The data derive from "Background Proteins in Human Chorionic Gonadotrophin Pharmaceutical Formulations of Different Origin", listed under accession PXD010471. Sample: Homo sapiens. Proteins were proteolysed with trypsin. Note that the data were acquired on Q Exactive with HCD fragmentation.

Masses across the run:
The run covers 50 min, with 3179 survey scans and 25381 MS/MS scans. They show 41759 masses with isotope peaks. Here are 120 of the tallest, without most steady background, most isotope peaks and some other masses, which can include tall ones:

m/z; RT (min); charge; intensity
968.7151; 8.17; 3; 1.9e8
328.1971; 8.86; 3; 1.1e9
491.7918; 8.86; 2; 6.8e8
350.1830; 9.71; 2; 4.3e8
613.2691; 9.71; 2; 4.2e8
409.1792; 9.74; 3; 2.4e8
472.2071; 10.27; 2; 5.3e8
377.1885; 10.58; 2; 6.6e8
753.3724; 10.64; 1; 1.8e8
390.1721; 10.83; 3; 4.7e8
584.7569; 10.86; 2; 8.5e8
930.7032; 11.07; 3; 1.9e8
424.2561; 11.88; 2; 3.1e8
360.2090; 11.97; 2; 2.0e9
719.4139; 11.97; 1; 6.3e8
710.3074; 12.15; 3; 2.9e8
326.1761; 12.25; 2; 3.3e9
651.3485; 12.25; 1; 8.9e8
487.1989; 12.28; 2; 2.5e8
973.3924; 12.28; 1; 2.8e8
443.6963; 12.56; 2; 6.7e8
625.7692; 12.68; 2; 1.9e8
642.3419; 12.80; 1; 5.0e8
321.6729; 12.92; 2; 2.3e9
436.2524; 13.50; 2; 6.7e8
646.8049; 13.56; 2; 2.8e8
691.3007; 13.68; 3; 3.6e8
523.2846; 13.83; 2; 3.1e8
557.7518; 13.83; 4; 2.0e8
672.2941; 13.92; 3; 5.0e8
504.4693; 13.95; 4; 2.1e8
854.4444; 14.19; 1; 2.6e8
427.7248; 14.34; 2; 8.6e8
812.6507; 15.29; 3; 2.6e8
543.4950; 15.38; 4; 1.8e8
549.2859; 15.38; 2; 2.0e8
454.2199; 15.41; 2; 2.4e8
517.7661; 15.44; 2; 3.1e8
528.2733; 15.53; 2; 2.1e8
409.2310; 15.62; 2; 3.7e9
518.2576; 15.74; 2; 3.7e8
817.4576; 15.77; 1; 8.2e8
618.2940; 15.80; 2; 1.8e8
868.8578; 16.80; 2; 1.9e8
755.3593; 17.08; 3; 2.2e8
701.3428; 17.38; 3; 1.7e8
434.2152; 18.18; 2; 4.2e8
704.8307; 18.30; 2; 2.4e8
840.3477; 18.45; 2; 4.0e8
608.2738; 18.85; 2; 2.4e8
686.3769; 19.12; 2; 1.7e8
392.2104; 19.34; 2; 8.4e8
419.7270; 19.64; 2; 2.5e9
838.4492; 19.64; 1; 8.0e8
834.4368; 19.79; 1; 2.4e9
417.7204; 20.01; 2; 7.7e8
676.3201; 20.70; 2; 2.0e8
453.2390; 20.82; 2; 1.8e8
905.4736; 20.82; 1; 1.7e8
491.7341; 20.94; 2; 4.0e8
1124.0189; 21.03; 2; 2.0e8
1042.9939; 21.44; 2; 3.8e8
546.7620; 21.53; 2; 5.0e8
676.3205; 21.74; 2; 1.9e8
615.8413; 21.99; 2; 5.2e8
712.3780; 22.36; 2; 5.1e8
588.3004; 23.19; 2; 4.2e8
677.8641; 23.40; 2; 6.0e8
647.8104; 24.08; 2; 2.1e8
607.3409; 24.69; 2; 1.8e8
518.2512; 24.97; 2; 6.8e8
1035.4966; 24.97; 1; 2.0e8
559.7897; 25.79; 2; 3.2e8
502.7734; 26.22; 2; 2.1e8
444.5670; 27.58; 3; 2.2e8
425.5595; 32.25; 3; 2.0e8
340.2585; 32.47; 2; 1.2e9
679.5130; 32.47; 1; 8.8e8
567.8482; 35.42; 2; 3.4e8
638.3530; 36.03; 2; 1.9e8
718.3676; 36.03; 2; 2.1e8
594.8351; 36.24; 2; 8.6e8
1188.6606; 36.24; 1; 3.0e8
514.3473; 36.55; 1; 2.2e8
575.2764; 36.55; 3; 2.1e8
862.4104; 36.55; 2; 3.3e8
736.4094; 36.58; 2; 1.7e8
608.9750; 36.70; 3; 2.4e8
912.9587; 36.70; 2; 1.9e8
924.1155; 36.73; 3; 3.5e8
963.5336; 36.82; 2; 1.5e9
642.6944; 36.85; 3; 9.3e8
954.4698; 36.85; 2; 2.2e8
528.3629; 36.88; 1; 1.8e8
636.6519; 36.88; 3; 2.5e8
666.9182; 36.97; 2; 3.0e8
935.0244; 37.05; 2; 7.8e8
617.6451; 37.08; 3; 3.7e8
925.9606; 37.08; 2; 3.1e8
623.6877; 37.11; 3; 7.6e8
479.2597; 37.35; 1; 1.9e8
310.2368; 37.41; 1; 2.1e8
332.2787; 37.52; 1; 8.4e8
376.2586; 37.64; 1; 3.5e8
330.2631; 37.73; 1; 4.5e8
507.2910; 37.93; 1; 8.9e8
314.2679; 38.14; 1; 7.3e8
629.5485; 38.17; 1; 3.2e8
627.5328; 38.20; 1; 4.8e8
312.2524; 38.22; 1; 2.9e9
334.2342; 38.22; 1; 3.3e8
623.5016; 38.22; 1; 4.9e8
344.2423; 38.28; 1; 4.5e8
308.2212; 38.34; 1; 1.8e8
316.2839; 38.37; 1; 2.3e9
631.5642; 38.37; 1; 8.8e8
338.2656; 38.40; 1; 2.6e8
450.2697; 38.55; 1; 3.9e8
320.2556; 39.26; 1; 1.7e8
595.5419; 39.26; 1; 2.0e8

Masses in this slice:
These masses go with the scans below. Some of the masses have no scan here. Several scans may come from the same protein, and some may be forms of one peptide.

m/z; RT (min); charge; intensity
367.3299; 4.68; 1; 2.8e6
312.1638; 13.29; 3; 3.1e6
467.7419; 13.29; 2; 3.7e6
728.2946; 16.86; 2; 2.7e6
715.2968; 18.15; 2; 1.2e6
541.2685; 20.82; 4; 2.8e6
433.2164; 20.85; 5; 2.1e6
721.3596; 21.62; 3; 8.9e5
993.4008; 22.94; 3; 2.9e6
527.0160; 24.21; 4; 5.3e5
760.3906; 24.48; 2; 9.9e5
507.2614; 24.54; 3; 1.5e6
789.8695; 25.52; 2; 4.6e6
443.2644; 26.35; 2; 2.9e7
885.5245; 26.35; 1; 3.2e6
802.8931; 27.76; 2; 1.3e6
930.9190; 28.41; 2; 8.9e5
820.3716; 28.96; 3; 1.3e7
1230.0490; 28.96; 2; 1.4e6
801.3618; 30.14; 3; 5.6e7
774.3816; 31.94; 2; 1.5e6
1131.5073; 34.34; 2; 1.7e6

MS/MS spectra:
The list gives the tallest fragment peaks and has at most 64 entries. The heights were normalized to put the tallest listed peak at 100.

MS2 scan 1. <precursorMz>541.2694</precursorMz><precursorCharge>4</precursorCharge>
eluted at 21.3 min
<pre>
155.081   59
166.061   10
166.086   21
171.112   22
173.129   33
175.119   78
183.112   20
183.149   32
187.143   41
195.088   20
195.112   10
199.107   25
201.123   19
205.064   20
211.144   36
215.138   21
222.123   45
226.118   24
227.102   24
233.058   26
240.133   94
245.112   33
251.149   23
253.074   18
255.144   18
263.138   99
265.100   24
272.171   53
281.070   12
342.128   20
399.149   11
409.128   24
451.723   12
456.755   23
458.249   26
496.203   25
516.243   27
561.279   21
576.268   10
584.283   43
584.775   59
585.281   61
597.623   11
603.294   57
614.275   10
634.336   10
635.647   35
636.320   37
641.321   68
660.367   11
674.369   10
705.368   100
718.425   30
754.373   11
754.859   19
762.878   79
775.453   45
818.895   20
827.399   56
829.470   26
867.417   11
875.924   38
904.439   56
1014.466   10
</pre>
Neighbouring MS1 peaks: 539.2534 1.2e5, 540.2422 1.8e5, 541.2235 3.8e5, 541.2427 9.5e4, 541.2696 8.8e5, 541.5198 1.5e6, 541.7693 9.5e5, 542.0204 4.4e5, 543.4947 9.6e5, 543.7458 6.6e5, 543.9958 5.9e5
Proposed sequence: EKPGPEDKLHEQC(cam)RPWR (confidence 99%)
Peak identities: 155.081 [internal PG]; 175.119 [y1]; 199.107 [internal PE-CO]; 227.102 [internal PE]; 240.133 [b2-H2O]; 251.149 [internal LH]; 255.144 [b5++]; 342.128 [internal PED]; 399.149 [internal GPED]; 451.723 [y6++]; 458.249 [y3]; 496.203 [internal PGPED]; 516.243 [y7++]; 576.268 [y8-NH3++]; 584.283 [y13+++]; 584.775 [y8++]; 585.281 [y8++ isotope]; 603.294 [y14+++]; 635.647 [y15+++]; 641.321 [y9++]; 705.368 [y10++]; 754.373 [y11-NH3++]; 762.878 [y11++]; 818.895 [y12-NH3++]; 827.399 [y12++]; 867.417 [y13-NH3++]; 875.924 [y13++]; 904.439 [y14++]; 1014.466 [y7-NH3]

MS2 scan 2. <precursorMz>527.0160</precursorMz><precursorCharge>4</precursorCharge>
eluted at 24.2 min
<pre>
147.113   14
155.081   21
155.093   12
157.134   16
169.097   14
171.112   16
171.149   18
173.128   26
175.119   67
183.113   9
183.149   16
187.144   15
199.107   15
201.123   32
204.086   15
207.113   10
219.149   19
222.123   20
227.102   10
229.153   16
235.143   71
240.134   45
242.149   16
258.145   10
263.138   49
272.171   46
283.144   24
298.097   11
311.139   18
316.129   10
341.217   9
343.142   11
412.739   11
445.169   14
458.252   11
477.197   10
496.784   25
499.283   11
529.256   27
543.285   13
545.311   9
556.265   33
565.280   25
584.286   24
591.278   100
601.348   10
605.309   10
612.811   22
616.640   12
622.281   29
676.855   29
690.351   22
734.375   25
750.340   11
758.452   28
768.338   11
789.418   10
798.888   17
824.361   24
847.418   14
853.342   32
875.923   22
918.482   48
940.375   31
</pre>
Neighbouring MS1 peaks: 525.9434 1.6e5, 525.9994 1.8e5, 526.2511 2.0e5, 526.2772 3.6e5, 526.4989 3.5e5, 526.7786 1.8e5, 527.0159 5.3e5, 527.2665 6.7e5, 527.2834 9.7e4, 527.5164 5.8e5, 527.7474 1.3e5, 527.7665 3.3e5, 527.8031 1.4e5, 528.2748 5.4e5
Against scan 1, this peptide measures about 57.01 Da lighter. The peaks in common include scan 1's y1 and y3. Shifted by that mass, divided by the ion's charge: that scan's y8++ to 556.265, y9++ to 612.811, y10++ to 676.855, y11++ to 734.375, y12++ to 798.888.
Proposed sequence: EKPGPEDKLHEQCRPWR (confidence 99%)
Peak identities: 169.097 [b3-H2O++]; 175.119 [y1]; 240.134 [b2-H2O]; 258.145 [b2]; 458.252 [y3]; 556.265 [y8++]; 565.280 [y13+++]; 584.286 [y14+++]; 612.811 [y9++]; 616.640 [y15+++]; 676.855 [y10++]; 734.375 [y11++]; 798.888 [y12++]; 847.418 [y13++]; 875.923 [y14++]

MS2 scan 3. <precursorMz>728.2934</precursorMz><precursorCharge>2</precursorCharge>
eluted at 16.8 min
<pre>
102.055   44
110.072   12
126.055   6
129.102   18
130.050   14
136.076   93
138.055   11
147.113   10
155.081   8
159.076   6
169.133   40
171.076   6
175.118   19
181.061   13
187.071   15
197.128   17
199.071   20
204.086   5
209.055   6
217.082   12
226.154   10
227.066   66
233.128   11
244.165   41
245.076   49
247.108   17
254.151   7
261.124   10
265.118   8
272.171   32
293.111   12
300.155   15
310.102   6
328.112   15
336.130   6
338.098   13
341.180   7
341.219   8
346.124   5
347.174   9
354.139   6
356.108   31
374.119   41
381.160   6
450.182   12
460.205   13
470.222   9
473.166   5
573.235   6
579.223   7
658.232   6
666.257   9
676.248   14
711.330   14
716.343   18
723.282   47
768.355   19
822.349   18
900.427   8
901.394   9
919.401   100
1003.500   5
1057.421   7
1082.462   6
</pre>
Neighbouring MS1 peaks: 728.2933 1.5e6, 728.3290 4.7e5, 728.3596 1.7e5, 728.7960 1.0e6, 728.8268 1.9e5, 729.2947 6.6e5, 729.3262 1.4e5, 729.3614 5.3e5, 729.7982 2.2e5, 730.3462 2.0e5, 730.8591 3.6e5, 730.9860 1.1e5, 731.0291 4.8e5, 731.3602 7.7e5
Proposed sequence: EDEYPVGSECCPK (confidence 99%)
Peak identities: 102.055 [a1]; 129.102 [y1-H2O]; 136.076 [Imm-Y]; 147.113 [y1]; 169.133 [internal PV-CO]; 197.128 [internal PV]; 217.082 [a2]; 226.154 [y2-H2O]; 227.066 [b2-H2O]; 233.128 [internal YP-CO]; 244.165 [y2]; 245.076 [b2]; 254.151 [internal PVG]; 261.124 [internal YP]; 265.118 [internal EY-CO]; 293.111 [internal EY]; 341.180 [internal PVGS]; 346.124 [a3]; 347.174 [y3]; 356.108 [b3-H2O]; 374.119 [b3]; 450.182 [y4]; 460.205 [y9++]; 470.222 [internal PVGSE]; 573.235 [internal PVGSEC]; 579.223 [y5]; 666.257 [y6]; 723.282 [y7]; 822.349 [y8]; 901.394 [y9-H2O]; 919.401 [y9]; 1082.462 [y10]

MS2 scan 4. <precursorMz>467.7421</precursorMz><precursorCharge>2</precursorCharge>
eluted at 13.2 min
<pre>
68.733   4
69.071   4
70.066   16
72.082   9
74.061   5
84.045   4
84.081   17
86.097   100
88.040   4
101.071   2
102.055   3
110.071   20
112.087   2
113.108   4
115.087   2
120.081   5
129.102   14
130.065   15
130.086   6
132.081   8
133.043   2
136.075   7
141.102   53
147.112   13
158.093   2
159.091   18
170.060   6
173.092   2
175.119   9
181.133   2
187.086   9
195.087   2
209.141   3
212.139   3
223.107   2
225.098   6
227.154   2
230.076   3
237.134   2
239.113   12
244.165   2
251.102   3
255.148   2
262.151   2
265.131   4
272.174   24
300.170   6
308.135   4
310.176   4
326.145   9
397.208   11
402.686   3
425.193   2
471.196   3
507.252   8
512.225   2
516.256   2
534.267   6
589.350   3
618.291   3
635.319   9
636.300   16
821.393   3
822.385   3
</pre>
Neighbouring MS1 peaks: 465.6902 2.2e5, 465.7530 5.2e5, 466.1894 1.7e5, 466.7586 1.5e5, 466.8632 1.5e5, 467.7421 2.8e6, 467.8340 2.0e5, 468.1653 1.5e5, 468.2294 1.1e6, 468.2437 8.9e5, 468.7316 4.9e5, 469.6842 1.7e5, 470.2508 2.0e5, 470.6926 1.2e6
Proposed sequence: IWTHSYK (confidence 99%)
Peak identities: 74.061 [Imm-T]; 84.081 [Imm-K-NH3]; 86.097 [Imm-L/I]; 110.071 [Imm-H]; 129.102 [y1-H2O]; 130.086 [y1-NH3]; 136.075 [Imm-Y]; 147.112 [y1]; 159.091 [Imm-W]; 223.107 [internal SY-CO]; 225.098 [internal HS]; 239.113 [internal TH]; 251.102 [internal SY]; 272.174 [a2]; 300.170 [b2]; 308.135 [internal THS-H2O]; 310.176 [y2]; 326.145 [internal THS]; 397.208 [y3]; 402.686 [y6-NH3++]; 425.193 [internal WTH]; 512.225 [internal WTHS]; 516.256 [y4-H2O]; 534.267 [y4]; 618.291 [y5-NH3]; 635.319 [y5]; 821.393 [y6]

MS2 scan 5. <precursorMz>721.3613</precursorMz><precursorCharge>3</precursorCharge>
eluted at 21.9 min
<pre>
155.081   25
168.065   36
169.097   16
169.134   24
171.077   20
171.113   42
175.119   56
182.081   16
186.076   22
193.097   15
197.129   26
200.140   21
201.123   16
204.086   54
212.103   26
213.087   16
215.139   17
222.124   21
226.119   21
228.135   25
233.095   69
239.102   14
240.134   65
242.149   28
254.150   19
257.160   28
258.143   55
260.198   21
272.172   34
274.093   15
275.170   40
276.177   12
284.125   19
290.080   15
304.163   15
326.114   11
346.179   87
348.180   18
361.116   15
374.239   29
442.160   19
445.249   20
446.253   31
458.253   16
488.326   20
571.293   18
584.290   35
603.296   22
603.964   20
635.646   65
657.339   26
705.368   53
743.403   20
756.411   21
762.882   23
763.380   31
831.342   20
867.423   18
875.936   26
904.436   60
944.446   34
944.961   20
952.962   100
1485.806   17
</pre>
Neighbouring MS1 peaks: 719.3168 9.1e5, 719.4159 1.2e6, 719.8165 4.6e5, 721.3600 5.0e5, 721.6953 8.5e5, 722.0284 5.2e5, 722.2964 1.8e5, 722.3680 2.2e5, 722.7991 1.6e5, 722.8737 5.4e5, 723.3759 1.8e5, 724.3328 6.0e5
The same neutral mass as scan 1, in a different charge state. The peaks in common include that scan's y1, y3, y10++, y11++, y13++, y14++, y14+++ and y15+++.
Proposed sequence: EKPGPEDKLHEQC(cam)RPWR (confidence 90%)
Peak identities: 169.097 [b3-H2O++]; 175.119 [y1]; 240.134 [b2-H2O]; 258.143 [b2]; 284.125 [internal GPE]; 458.253 [y3]; 603.296 [y14+++]; 635.646 [y15+++]; 705.368 [y10++]; 762.882 [y11++]; 763.380 [y11++ isotope]; 867.423 [y13-NH3++]; 875.936 [y13++]; 904.436 [y14++]; 944.446 [y15-NH3++]; 952.962 [y15++]

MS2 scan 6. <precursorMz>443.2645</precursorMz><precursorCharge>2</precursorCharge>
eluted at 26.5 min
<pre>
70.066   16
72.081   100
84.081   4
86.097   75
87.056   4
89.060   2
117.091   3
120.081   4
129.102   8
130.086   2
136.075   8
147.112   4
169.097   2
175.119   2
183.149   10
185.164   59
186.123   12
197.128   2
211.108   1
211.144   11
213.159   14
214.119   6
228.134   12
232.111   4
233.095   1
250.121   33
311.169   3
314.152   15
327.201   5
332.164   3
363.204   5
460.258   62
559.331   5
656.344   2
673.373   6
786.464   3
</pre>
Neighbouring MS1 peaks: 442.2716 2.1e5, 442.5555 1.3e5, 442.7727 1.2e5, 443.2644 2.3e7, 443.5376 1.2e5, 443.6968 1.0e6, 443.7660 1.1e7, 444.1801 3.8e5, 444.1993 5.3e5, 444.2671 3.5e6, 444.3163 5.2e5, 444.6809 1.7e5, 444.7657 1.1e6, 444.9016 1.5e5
Proposed sequence: VLNVPLCK (confidence 99%)
Peak identities: 70.066 [Imm-P]; 72.081 [Imm-V]; 84.081 [Imm-K-NH3]; 86.097 [Imm-L/I]; 87.056 [Imm-N]; 129.102 [y1-H2O]; 130.086 [y1-NH3]; 147.112 [y1]; 183.149 [internal PL-CO]; 185.164 [a2]; 186.123 [internal NV-CO]; 197.128 [internal VP]; 211.144 [internal PL]; 213.159 [b2]; 214.119 [internal NV]; 228.134 [internal LN]; 232.111 [y2-H2O]; 233.095 [y2-NH3]; 250.121 [y2]; 311.169 [internal NVP]; 314.152 [internal PLC]; 327.201 [b3]; 363.204 [y3]; 460.258 [y4]; 559.331 [y5]; 656.344 [y6-NH3]; 673.373 [y6]; 786.464 [y7]

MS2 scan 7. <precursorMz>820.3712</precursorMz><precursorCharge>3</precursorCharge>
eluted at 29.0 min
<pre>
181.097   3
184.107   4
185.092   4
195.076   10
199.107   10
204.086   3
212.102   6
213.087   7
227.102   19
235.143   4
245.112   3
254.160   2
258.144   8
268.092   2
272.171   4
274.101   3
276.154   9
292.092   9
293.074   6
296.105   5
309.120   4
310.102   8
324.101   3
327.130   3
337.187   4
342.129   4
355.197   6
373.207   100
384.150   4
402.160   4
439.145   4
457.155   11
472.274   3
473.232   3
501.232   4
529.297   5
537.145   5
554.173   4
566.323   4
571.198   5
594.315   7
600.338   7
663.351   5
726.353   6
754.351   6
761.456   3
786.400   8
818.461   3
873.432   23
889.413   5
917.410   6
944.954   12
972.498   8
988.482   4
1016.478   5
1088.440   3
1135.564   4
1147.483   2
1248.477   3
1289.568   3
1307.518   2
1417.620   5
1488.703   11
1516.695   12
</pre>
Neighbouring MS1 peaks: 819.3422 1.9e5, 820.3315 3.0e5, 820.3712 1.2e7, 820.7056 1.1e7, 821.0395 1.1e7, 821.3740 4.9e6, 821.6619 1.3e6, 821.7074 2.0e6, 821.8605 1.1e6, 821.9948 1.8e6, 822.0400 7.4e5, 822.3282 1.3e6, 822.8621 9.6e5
Proposed sequence: NPDEDPRGPWC(cam)YVSGEAGVPEK (confidence 99%)
Peak identities: 184.107 [a2]; 185.092 [internal PD-CO]; 195.076 [b2-NH3]; 199.107 [internal PE-CO]; 212.102 [b2]; 213.087 [internal PD]; 227.102 [internal PE]; 254.160 [internal PR]; 258.144 [y2-H2O]; 274.101 [internal SGE]; 276.154 [y2]; 296.105 [internal C(cam)Y-CO]; 309.120 [b3-H2O]; 310.102 [b3-NH3]; 324.101 [internal C(cam)Y]; 327.130 [b3]; 342.129 [internal PDE]; 355.197 [y3-H2O]; 373.207 [y3]; 439.145 [b4-NH3]; 457.155 [internal PDED]; 472.274 [y4]; 529.297 [y5]; 554.173 [b5-NH3]; 571.198 [b5]; 594.315 [internal PRGPW]; 600.338 [y6]; 786.400 [y8]; 873.432 [y9]; 944.954 [y17++]; 972.498 [y10]; 1135.564 [y11]; 1147.483 [b10-NH3]; 1307.518 [b11-NH3]

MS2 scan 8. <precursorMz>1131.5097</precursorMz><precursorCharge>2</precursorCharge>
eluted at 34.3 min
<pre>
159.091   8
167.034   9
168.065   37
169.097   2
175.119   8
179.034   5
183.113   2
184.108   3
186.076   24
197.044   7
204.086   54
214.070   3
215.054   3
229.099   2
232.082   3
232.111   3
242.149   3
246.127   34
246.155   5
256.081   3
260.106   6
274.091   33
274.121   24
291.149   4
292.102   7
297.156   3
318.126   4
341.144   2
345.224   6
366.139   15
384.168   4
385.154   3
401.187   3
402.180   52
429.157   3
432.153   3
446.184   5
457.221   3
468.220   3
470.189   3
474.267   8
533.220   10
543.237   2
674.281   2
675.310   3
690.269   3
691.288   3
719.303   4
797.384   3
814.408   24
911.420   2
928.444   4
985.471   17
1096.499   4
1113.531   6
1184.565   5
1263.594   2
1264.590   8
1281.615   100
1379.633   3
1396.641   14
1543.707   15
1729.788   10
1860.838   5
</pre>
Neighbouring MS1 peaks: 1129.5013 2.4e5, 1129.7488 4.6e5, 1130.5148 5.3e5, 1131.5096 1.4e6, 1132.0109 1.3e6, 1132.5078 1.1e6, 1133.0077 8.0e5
Proposed sequence: C(cam)IQMWFDPAQGNPNEEVAR (confidence 99%)
Peak identities: 159.091 [Imm-W]; 169.097 [internal PA]; 175.119 [y1]; 232.111 [internal QM-CO]; 242.149 [internal IQ]; 246.127 [a2]; 246.155 [y2]; 260.106 [internal QM]; 274.121 [b2]; 297.156 [internal PAQ]; 318.126 [internal MW]; 341.144 [internal PNE]; 345.224 [y3]; 384.168 [b3-H2O]; 385.154 [b3-NH3]; 402.180 [b3]; 446.184 [internal QMW]; 468.220 [internal PAQGN]; 470.189 [internal PNEE]; 474.267 [y4]; 533.220 [b4]; 719.303 [b5]; 797.384 [y7-NH3]; 814.408 [y7]; 911.420 [y8-NH3]; 928.444 [y8]; 985.471 [y9]; 1096.499 [y10-NH3]; 1113.531 [y10]; 1184.565 [y11]; 1263.594 [y12-H2O]; 1264.590 [y12-NH3]; 1281.615 [y12]; 1379.633 [y13-NH3]; 1396.641 [y13]; 1543.707 [y14]; 1729.788 [y15]; 1860.838 [y16]

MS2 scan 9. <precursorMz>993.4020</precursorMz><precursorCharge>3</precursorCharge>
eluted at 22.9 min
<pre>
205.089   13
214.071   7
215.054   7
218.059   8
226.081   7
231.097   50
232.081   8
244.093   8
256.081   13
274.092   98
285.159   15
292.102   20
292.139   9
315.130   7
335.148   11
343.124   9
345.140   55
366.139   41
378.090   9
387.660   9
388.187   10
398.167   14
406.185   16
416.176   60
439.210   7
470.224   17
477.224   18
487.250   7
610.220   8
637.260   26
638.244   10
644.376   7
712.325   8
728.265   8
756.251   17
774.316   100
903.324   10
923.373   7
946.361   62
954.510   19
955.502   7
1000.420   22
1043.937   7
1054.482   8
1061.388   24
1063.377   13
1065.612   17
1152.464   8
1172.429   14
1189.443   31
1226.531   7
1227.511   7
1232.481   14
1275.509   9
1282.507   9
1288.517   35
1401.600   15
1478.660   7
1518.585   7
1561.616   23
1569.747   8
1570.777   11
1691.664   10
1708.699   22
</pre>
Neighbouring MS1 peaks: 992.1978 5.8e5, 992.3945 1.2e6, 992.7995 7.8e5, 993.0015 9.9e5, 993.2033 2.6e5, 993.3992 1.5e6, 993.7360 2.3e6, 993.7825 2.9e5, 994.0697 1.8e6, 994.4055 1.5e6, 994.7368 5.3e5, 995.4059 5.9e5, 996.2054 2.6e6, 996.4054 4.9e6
Proposed sequence: TENAVC(cam)GC(cam)SPGHFC(cam)IVQDGDHC(cam)AAC(cam)R (confidence 99%)
Peak identities: 218.059 [internal C(cam)G]; 226.081 [internal EN-H2O]; 231.097 [b2]; 244.093 [internal EN]; 292.139 [internal PGH]; 315.130 [internal ENA]; 335.148 [y2]; 345.140 [b3]; 378.090 [internal C(cam)GC(cam)]; 387.660 [y6++]; 398.167 [b4-H2O]; 406.185 [y3]; 416.176 [b4]; 439.210 [internal PGHF]; 477.224 [y4]; 637.260 [y5]; 712.325 [internal PGHFC(cam)I]; 774.316 [y6]; 923.373 [y15++]; 946.361 [y8]; 1000.420 [y17++]; 1043.937 [y18++]; 1061.388 [y9]; 1152.464 [y20++]; 1172.429 [y10-NH3]; 1189.443 [y10]; 1232.481 [y21++]; 1288.517 [y11]; 1401.600 [y12]; 1561.616 [y13]; 1691.664 [y14-NH3]; 1708.699 [y14]

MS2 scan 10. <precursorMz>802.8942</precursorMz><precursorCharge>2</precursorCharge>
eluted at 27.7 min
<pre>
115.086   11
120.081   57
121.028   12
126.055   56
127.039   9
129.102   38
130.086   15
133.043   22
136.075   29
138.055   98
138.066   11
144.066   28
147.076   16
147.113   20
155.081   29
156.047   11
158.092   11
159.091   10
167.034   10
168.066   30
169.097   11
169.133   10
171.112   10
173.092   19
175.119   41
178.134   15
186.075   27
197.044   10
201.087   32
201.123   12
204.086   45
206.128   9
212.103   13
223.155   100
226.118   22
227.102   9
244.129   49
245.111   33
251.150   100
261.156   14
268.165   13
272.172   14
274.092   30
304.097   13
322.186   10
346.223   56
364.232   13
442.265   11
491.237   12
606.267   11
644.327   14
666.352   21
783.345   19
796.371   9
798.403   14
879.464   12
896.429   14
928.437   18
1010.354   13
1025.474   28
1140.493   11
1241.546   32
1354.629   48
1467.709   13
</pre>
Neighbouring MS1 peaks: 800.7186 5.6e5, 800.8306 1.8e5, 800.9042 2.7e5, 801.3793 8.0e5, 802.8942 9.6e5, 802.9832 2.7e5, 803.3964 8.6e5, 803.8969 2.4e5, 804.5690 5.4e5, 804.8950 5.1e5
Proposed sequence: HLITDELGYVC(cam)ER (confidence 99%)
Peak identities: 133.043 [Imm-C(cam)]; 136.075 [Imm-Y]; 158.092 [y1-NH3]; 175.119 [y1]; 223.155 [a2]; 251.150 [b2]; 346.223 [b3-H2O]; 364.232 [b3]; 783.345 [y6]; 879.464 [b8]; 896.429 [y7]; 1025.474 [y8]; 1140.493 [y9]; 1241.546 [y10]; 1354.629 [y11]; 1467.709 [y12]

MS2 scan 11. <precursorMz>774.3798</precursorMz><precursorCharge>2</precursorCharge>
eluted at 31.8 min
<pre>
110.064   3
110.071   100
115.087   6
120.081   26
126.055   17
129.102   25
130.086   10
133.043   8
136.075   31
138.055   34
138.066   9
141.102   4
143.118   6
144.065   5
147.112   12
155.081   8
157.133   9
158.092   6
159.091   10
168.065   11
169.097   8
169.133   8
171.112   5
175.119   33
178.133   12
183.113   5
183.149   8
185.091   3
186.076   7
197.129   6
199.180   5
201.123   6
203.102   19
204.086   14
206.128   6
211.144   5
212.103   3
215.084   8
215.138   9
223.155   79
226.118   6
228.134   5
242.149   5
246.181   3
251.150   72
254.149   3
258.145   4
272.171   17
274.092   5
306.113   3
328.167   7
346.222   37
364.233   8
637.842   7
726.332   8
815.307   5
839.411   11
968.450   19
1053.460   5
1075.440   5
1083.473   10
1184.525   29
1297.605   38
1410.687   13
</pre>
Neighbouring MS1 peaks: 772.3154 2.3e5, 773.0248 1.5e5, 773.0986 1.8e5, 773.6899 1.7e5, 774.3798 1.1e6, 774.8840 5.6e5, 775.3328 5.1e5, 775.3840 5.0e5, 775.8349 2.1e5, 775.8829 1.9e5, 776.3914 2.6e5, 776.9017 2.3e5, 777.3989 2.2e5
Compared with scan 10, this peptide measures about 57.03 Da lighter. Recurring here: scan 10's b2, b3 and y1. Shifted by that mass: that scan's y6 to 726.332, y7 to 839.411, y8 to 968.450, y9 to 1083.473, y10 to 1184.525.
Proposed sequence: HLITDELGYVCER (confidence 99%)
Peak identities: 110.071 [Imm-H]; 136.075 [Imm-Y]; 143.118 [internal LG-CO]; 158.092 [y1-NH3]; 171.112 [internal LG]; 175.119 [y1]; 197.129 [internal IT-H2O]; 215.138 [internal IT]; 223.155 [a2]; 251.150 [b2]; 346.222 [b3-H2O]; 364.233 [b3]; 726.332 [y6]; 839.411 [y7]; 968.450 [y8]; 1083.473 [y9]; 1184.525 [y10]; 1297.605 [y11]; 1410.687 [y12]

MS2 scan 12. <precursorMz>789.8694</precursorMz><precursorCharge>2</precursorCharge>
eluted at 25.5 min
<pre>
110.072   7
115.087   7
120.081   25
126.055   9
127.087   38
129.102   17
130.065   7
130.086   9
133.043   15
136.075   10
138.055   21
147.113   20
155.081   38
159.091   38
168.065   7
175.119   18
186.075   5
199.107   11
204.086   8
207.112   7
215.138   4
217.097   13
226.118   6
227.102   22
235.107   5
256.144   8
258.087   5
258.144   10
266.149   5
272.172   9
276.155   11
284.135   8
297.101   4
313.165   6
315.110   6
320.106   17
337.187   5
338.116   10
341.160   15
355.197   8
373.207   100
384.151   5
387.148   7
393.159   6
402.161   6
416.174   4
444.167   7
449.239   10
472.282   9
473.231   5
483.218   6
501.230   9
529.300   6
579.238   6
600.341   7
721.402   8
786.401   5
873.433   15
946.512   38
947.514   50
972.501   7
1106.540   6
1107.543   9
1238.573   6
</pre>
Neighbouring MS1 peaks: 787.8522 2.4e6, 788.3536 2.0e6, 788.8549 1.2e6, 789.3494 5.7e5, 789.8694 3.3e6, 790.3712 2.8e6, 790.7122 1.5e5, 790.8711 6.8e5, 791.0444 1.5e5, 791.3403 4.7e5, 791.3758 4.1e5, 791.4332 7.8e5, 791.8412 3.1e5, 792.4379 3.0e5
Against scan 7, this peptide measures about 880.37 Da lighter. Shared peaks include scan 7's y2, y3, y4, y5, y6, y8, y9 and y10.
Proposed sequence: GPWCYVSGEAGVPEK (confidence 99%)
Peak identities: 127.087 [a2]; 129.102 [y1-H2O]; 130.086 [y1-NH3]; 136.075 [Imm-Y]; 147.113 [y1]; 155.081 [b2]; 159.091 [Imm-W]; 199.107 [internal PE-CO]; 227.102 [internal PE]; 258.144 [y2-H2O]; 276.155 [y2]; 313.165 [a3]; 341.160 [b3]; 355.197 [y3-H2O]; 373.207 [y3]; 387.148 [internal PWC]; 416.174 [a4]; 444.167 [b4]; 472.282 [y4]; 529.300 [y5]; 600.341 [y6]; 786.401 [y8]; 873.433 [y9]; 972.501 [y10]; 1238.573 [y12]

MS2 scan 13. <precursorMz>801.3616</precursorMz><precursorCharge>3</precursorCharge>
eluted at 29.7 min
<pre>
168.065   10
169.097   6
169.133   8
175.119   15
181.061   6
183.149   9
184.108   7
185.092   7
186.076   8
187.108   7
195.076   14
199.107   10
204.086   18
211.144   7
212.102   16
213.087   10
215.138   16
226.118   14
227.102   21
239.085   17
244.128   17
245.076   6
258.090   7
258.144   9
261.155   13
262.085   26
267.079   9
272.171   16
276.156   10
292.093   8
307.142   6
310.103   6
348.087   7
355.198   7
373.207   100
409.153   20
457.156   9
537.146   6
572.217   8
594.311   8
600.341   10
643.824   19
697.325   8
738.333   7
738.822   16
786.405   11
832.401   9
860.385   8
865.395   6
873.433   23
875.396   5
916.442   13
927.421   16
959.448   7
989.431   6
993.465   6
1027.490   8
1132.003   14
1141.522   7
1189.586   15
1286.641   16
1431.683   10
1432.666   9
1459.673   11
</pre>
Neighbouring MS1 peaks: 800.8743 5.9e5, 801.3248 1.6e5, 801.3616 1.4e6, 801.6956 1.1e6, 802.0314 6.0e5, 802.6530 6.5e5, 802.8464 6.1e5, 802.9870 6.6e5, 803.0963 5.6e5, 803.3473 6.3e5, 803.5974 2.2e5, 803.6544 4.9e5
Compared with scan 7, this peptide measures about 57.03 Da lighter. The peaks in common include that scan's b2, y2, y3, y6, y8 and y9. Moved by the same mass, divided by the ion's charge: scan 7's y17++ to 916.442.
Proposed sequence: NPDEDPRGPWCYVSGEAGVPEK (confidence 90%)
Peak identities: 184.108 [a2]; 187.108 [y3++]; 195.076 [b2-NH3]; 212.102 [b2]; 226.118 [internal VSG-H2O]; 244.128 [internal VSG]; 258.144 [y2-H2O]; 276.156 [y2]; 310.103 [b3-NH3]; 355.198 [y3-H2O]; 373.207 [y3]; 457.156 [internal PDED]; 594.311 [internal PRGPW]; 600.341 [y6]; 697.325 [internal PRGPWC]; 786.405 [y8]; 873.433 [y9]; 916.442 [y17++]

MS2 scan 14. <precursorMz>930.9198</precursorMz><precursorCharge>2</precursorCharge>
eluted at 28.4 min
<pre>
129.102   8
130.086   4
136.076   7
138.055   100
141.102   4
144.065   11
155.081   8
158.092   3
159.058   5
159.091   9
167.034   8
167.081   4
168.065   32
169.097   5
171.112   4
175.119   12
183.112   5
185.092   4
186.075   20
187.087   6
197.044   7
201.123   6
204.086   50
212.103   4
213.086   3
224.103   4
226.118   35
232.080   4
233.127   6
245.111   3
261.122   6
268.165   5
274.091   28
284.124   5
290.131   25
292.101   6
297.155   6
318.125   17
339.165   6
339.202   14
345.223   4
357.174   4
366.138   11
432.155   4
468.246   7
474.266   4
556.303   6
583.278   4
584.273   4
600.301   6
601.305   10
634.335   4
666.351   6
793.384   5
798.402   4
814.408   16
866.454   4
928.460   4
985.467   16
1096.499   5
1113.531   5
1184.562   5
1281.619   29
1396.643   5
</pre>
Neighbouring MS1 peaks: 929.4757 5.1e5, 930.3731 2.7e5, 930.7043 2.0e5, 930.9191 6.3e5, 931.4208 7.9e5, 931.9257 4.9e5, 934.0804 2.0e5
Relative to scan 8, the neutral mass is about 401.18 Da lighter. Recurring here: that scan's y3, y4, y7, y9, y10, y11, y12 and y13. Shifted by that mass: that scan's b5 to 318.125 (b2 here).
Proposed sequence: MWFDPAQGNPNEEVAR (confidence 99%)
Peak identities: 158.092 [y1-NH3]; 159.091 [Imm-W]; 175.119 [y1]; 284.124 [internal DPA]; 290.131 [a2]; 297.155 [internal PAQ]; 318.125 [b2]; 345.223 [y3]; 474.266 [y4]; 584.273 [y11-NH3++]; 814.408 [y7]; 985.467 [y9]; 1096.499 [y10-NH3]; 1113.531 [y10]; 1184.562 [y11]; 1281.619 [y12]; 1396.643 [y13]

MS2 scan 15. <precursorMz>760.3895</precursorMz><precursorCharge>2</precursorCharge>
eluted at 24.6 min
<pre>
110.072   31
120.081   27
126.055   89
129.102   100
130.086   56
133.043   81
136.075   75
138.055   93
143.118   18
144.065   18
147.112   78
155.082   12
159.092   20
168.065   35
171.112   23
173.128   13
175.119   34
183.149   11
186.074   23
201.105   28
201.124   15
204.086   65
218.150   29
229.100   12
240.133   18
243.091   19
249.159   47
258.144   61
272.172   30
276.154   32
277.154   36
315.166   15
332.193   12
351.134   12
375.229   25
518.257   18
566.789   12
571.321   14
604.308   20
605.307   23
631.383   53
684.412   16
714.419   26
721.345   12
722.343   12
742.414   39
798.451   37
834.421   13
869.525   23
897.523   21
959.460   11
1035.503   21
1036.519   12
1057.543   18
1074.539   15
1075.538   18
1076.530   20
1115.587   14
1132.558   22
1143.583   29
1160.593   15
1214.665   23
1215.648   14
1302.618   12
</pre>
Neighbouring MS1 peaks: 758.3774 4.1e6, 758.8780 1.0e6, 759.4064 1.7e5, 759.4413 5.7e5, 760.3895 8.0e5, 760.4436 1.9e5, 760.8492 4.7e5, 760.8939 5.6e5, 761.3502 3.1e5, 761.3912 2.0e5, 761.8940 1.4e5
Proposed sequence: ARTELLNVC(cam)MNAK (confidence 98%)
Peak identities: 129.102 [y1-H2O]; 130.086 [y1-NH3]; 133.043 [Imm-C(cam)]; 147.112 [y1]; 201.124 [y2-NH3]; 218.150 [y2]; 315.166 [y3-NH3]; 332.193 [y3]; 571.321 [b5]; 684.412 [b6]; 722.343 [y6]; 798.451 [b7]; 869.525 [a8]; 897.523 [b8]; 1057.543 [b9]; 1302.618 [b11]

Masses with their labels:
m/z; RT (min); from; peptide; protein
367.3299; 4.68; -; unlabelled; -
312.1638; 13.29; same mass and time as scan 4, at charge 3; IWTHSYK; FOLR1
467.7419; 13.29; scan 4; IWTHSYK; FOLR1
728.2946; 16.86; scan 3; EDEYPVGSECCPK; TNFRSF14
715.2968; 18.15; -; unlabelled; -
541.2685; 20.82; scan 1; EKPGPEDKLHEQC(cam)RPWR; FOLR1
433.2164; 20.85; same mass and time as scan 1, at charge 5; EKPGPEDKLHEQC(cam)RPWR; FOLR1
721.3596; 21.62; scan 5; EKPGPEDKLHEQC(cam)RPWR; FOLR1
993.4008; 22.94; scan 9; TENAVC(cam)GC(cam)SPGHFC(cam)IVQDGDHC(cam)AAC(cam)R; TNFRSF14
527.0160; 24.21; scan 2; EKPGPEDKLHEQCRPWR; FOLR1
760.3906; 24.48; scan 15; ARTELLNVC(cam)MNAK; FOLR1
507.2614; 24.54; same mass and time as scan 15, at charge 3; ARTELLNVC(cam)MNAK; FOLR1
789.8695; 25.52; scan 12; GPWCYVSGEAGVPEK; PIK3IP1
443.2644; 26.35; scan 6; VLNVPLCK; FOLR1
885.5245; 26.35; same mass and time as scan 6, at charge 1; VLNVPLCK; FOLR1
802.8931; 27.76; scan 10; HLITDELGYVC(cam)ER; SPRING1
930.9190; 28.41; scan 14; MWFDPAQGNPNEEVAR; FOLR1
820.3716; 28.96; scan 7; NPDEDPRGPWC(cam)YVSGEAGVPEK; PIK3IP1
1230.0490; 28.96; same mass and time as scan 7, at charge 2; NPDEDPRGPWC(cam)YVSGEAGVPEK; PIK3IP1
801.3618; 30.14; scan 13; NPDEDPRGPWCYVSGEAGVPEK; PIK3IP1
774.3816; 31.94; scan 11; HLITDELGYVCER; SPRING1
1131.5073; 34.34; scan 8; C(cam)IQMWFDPAQGNPNEEVAR; FOLR1

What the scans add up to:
- Scans 1, 2, 4, 5, 6, 8, 14 and 15: 6 peptides of Folate receptor alpha (FOLR1, P15328). These scans cover residues 29-41, 45-61, 129-136, 192-198 and 209-227 of its 257 residues.
- Scans 3 and 9: 2 peptides of Tumor necrosis factor receptor superfamily member 14 (TNFRSF14, Q92956). These scans cover residues 44-56 and 114-139 of its 283 residues.
- Scans 7, 12 and 13: 2 peptides of Phosphoinositide-3-kinase-interacting protein 1 (PIK3IP1, Q96FE7). These scans cover residues 72-93 of its 263 residues.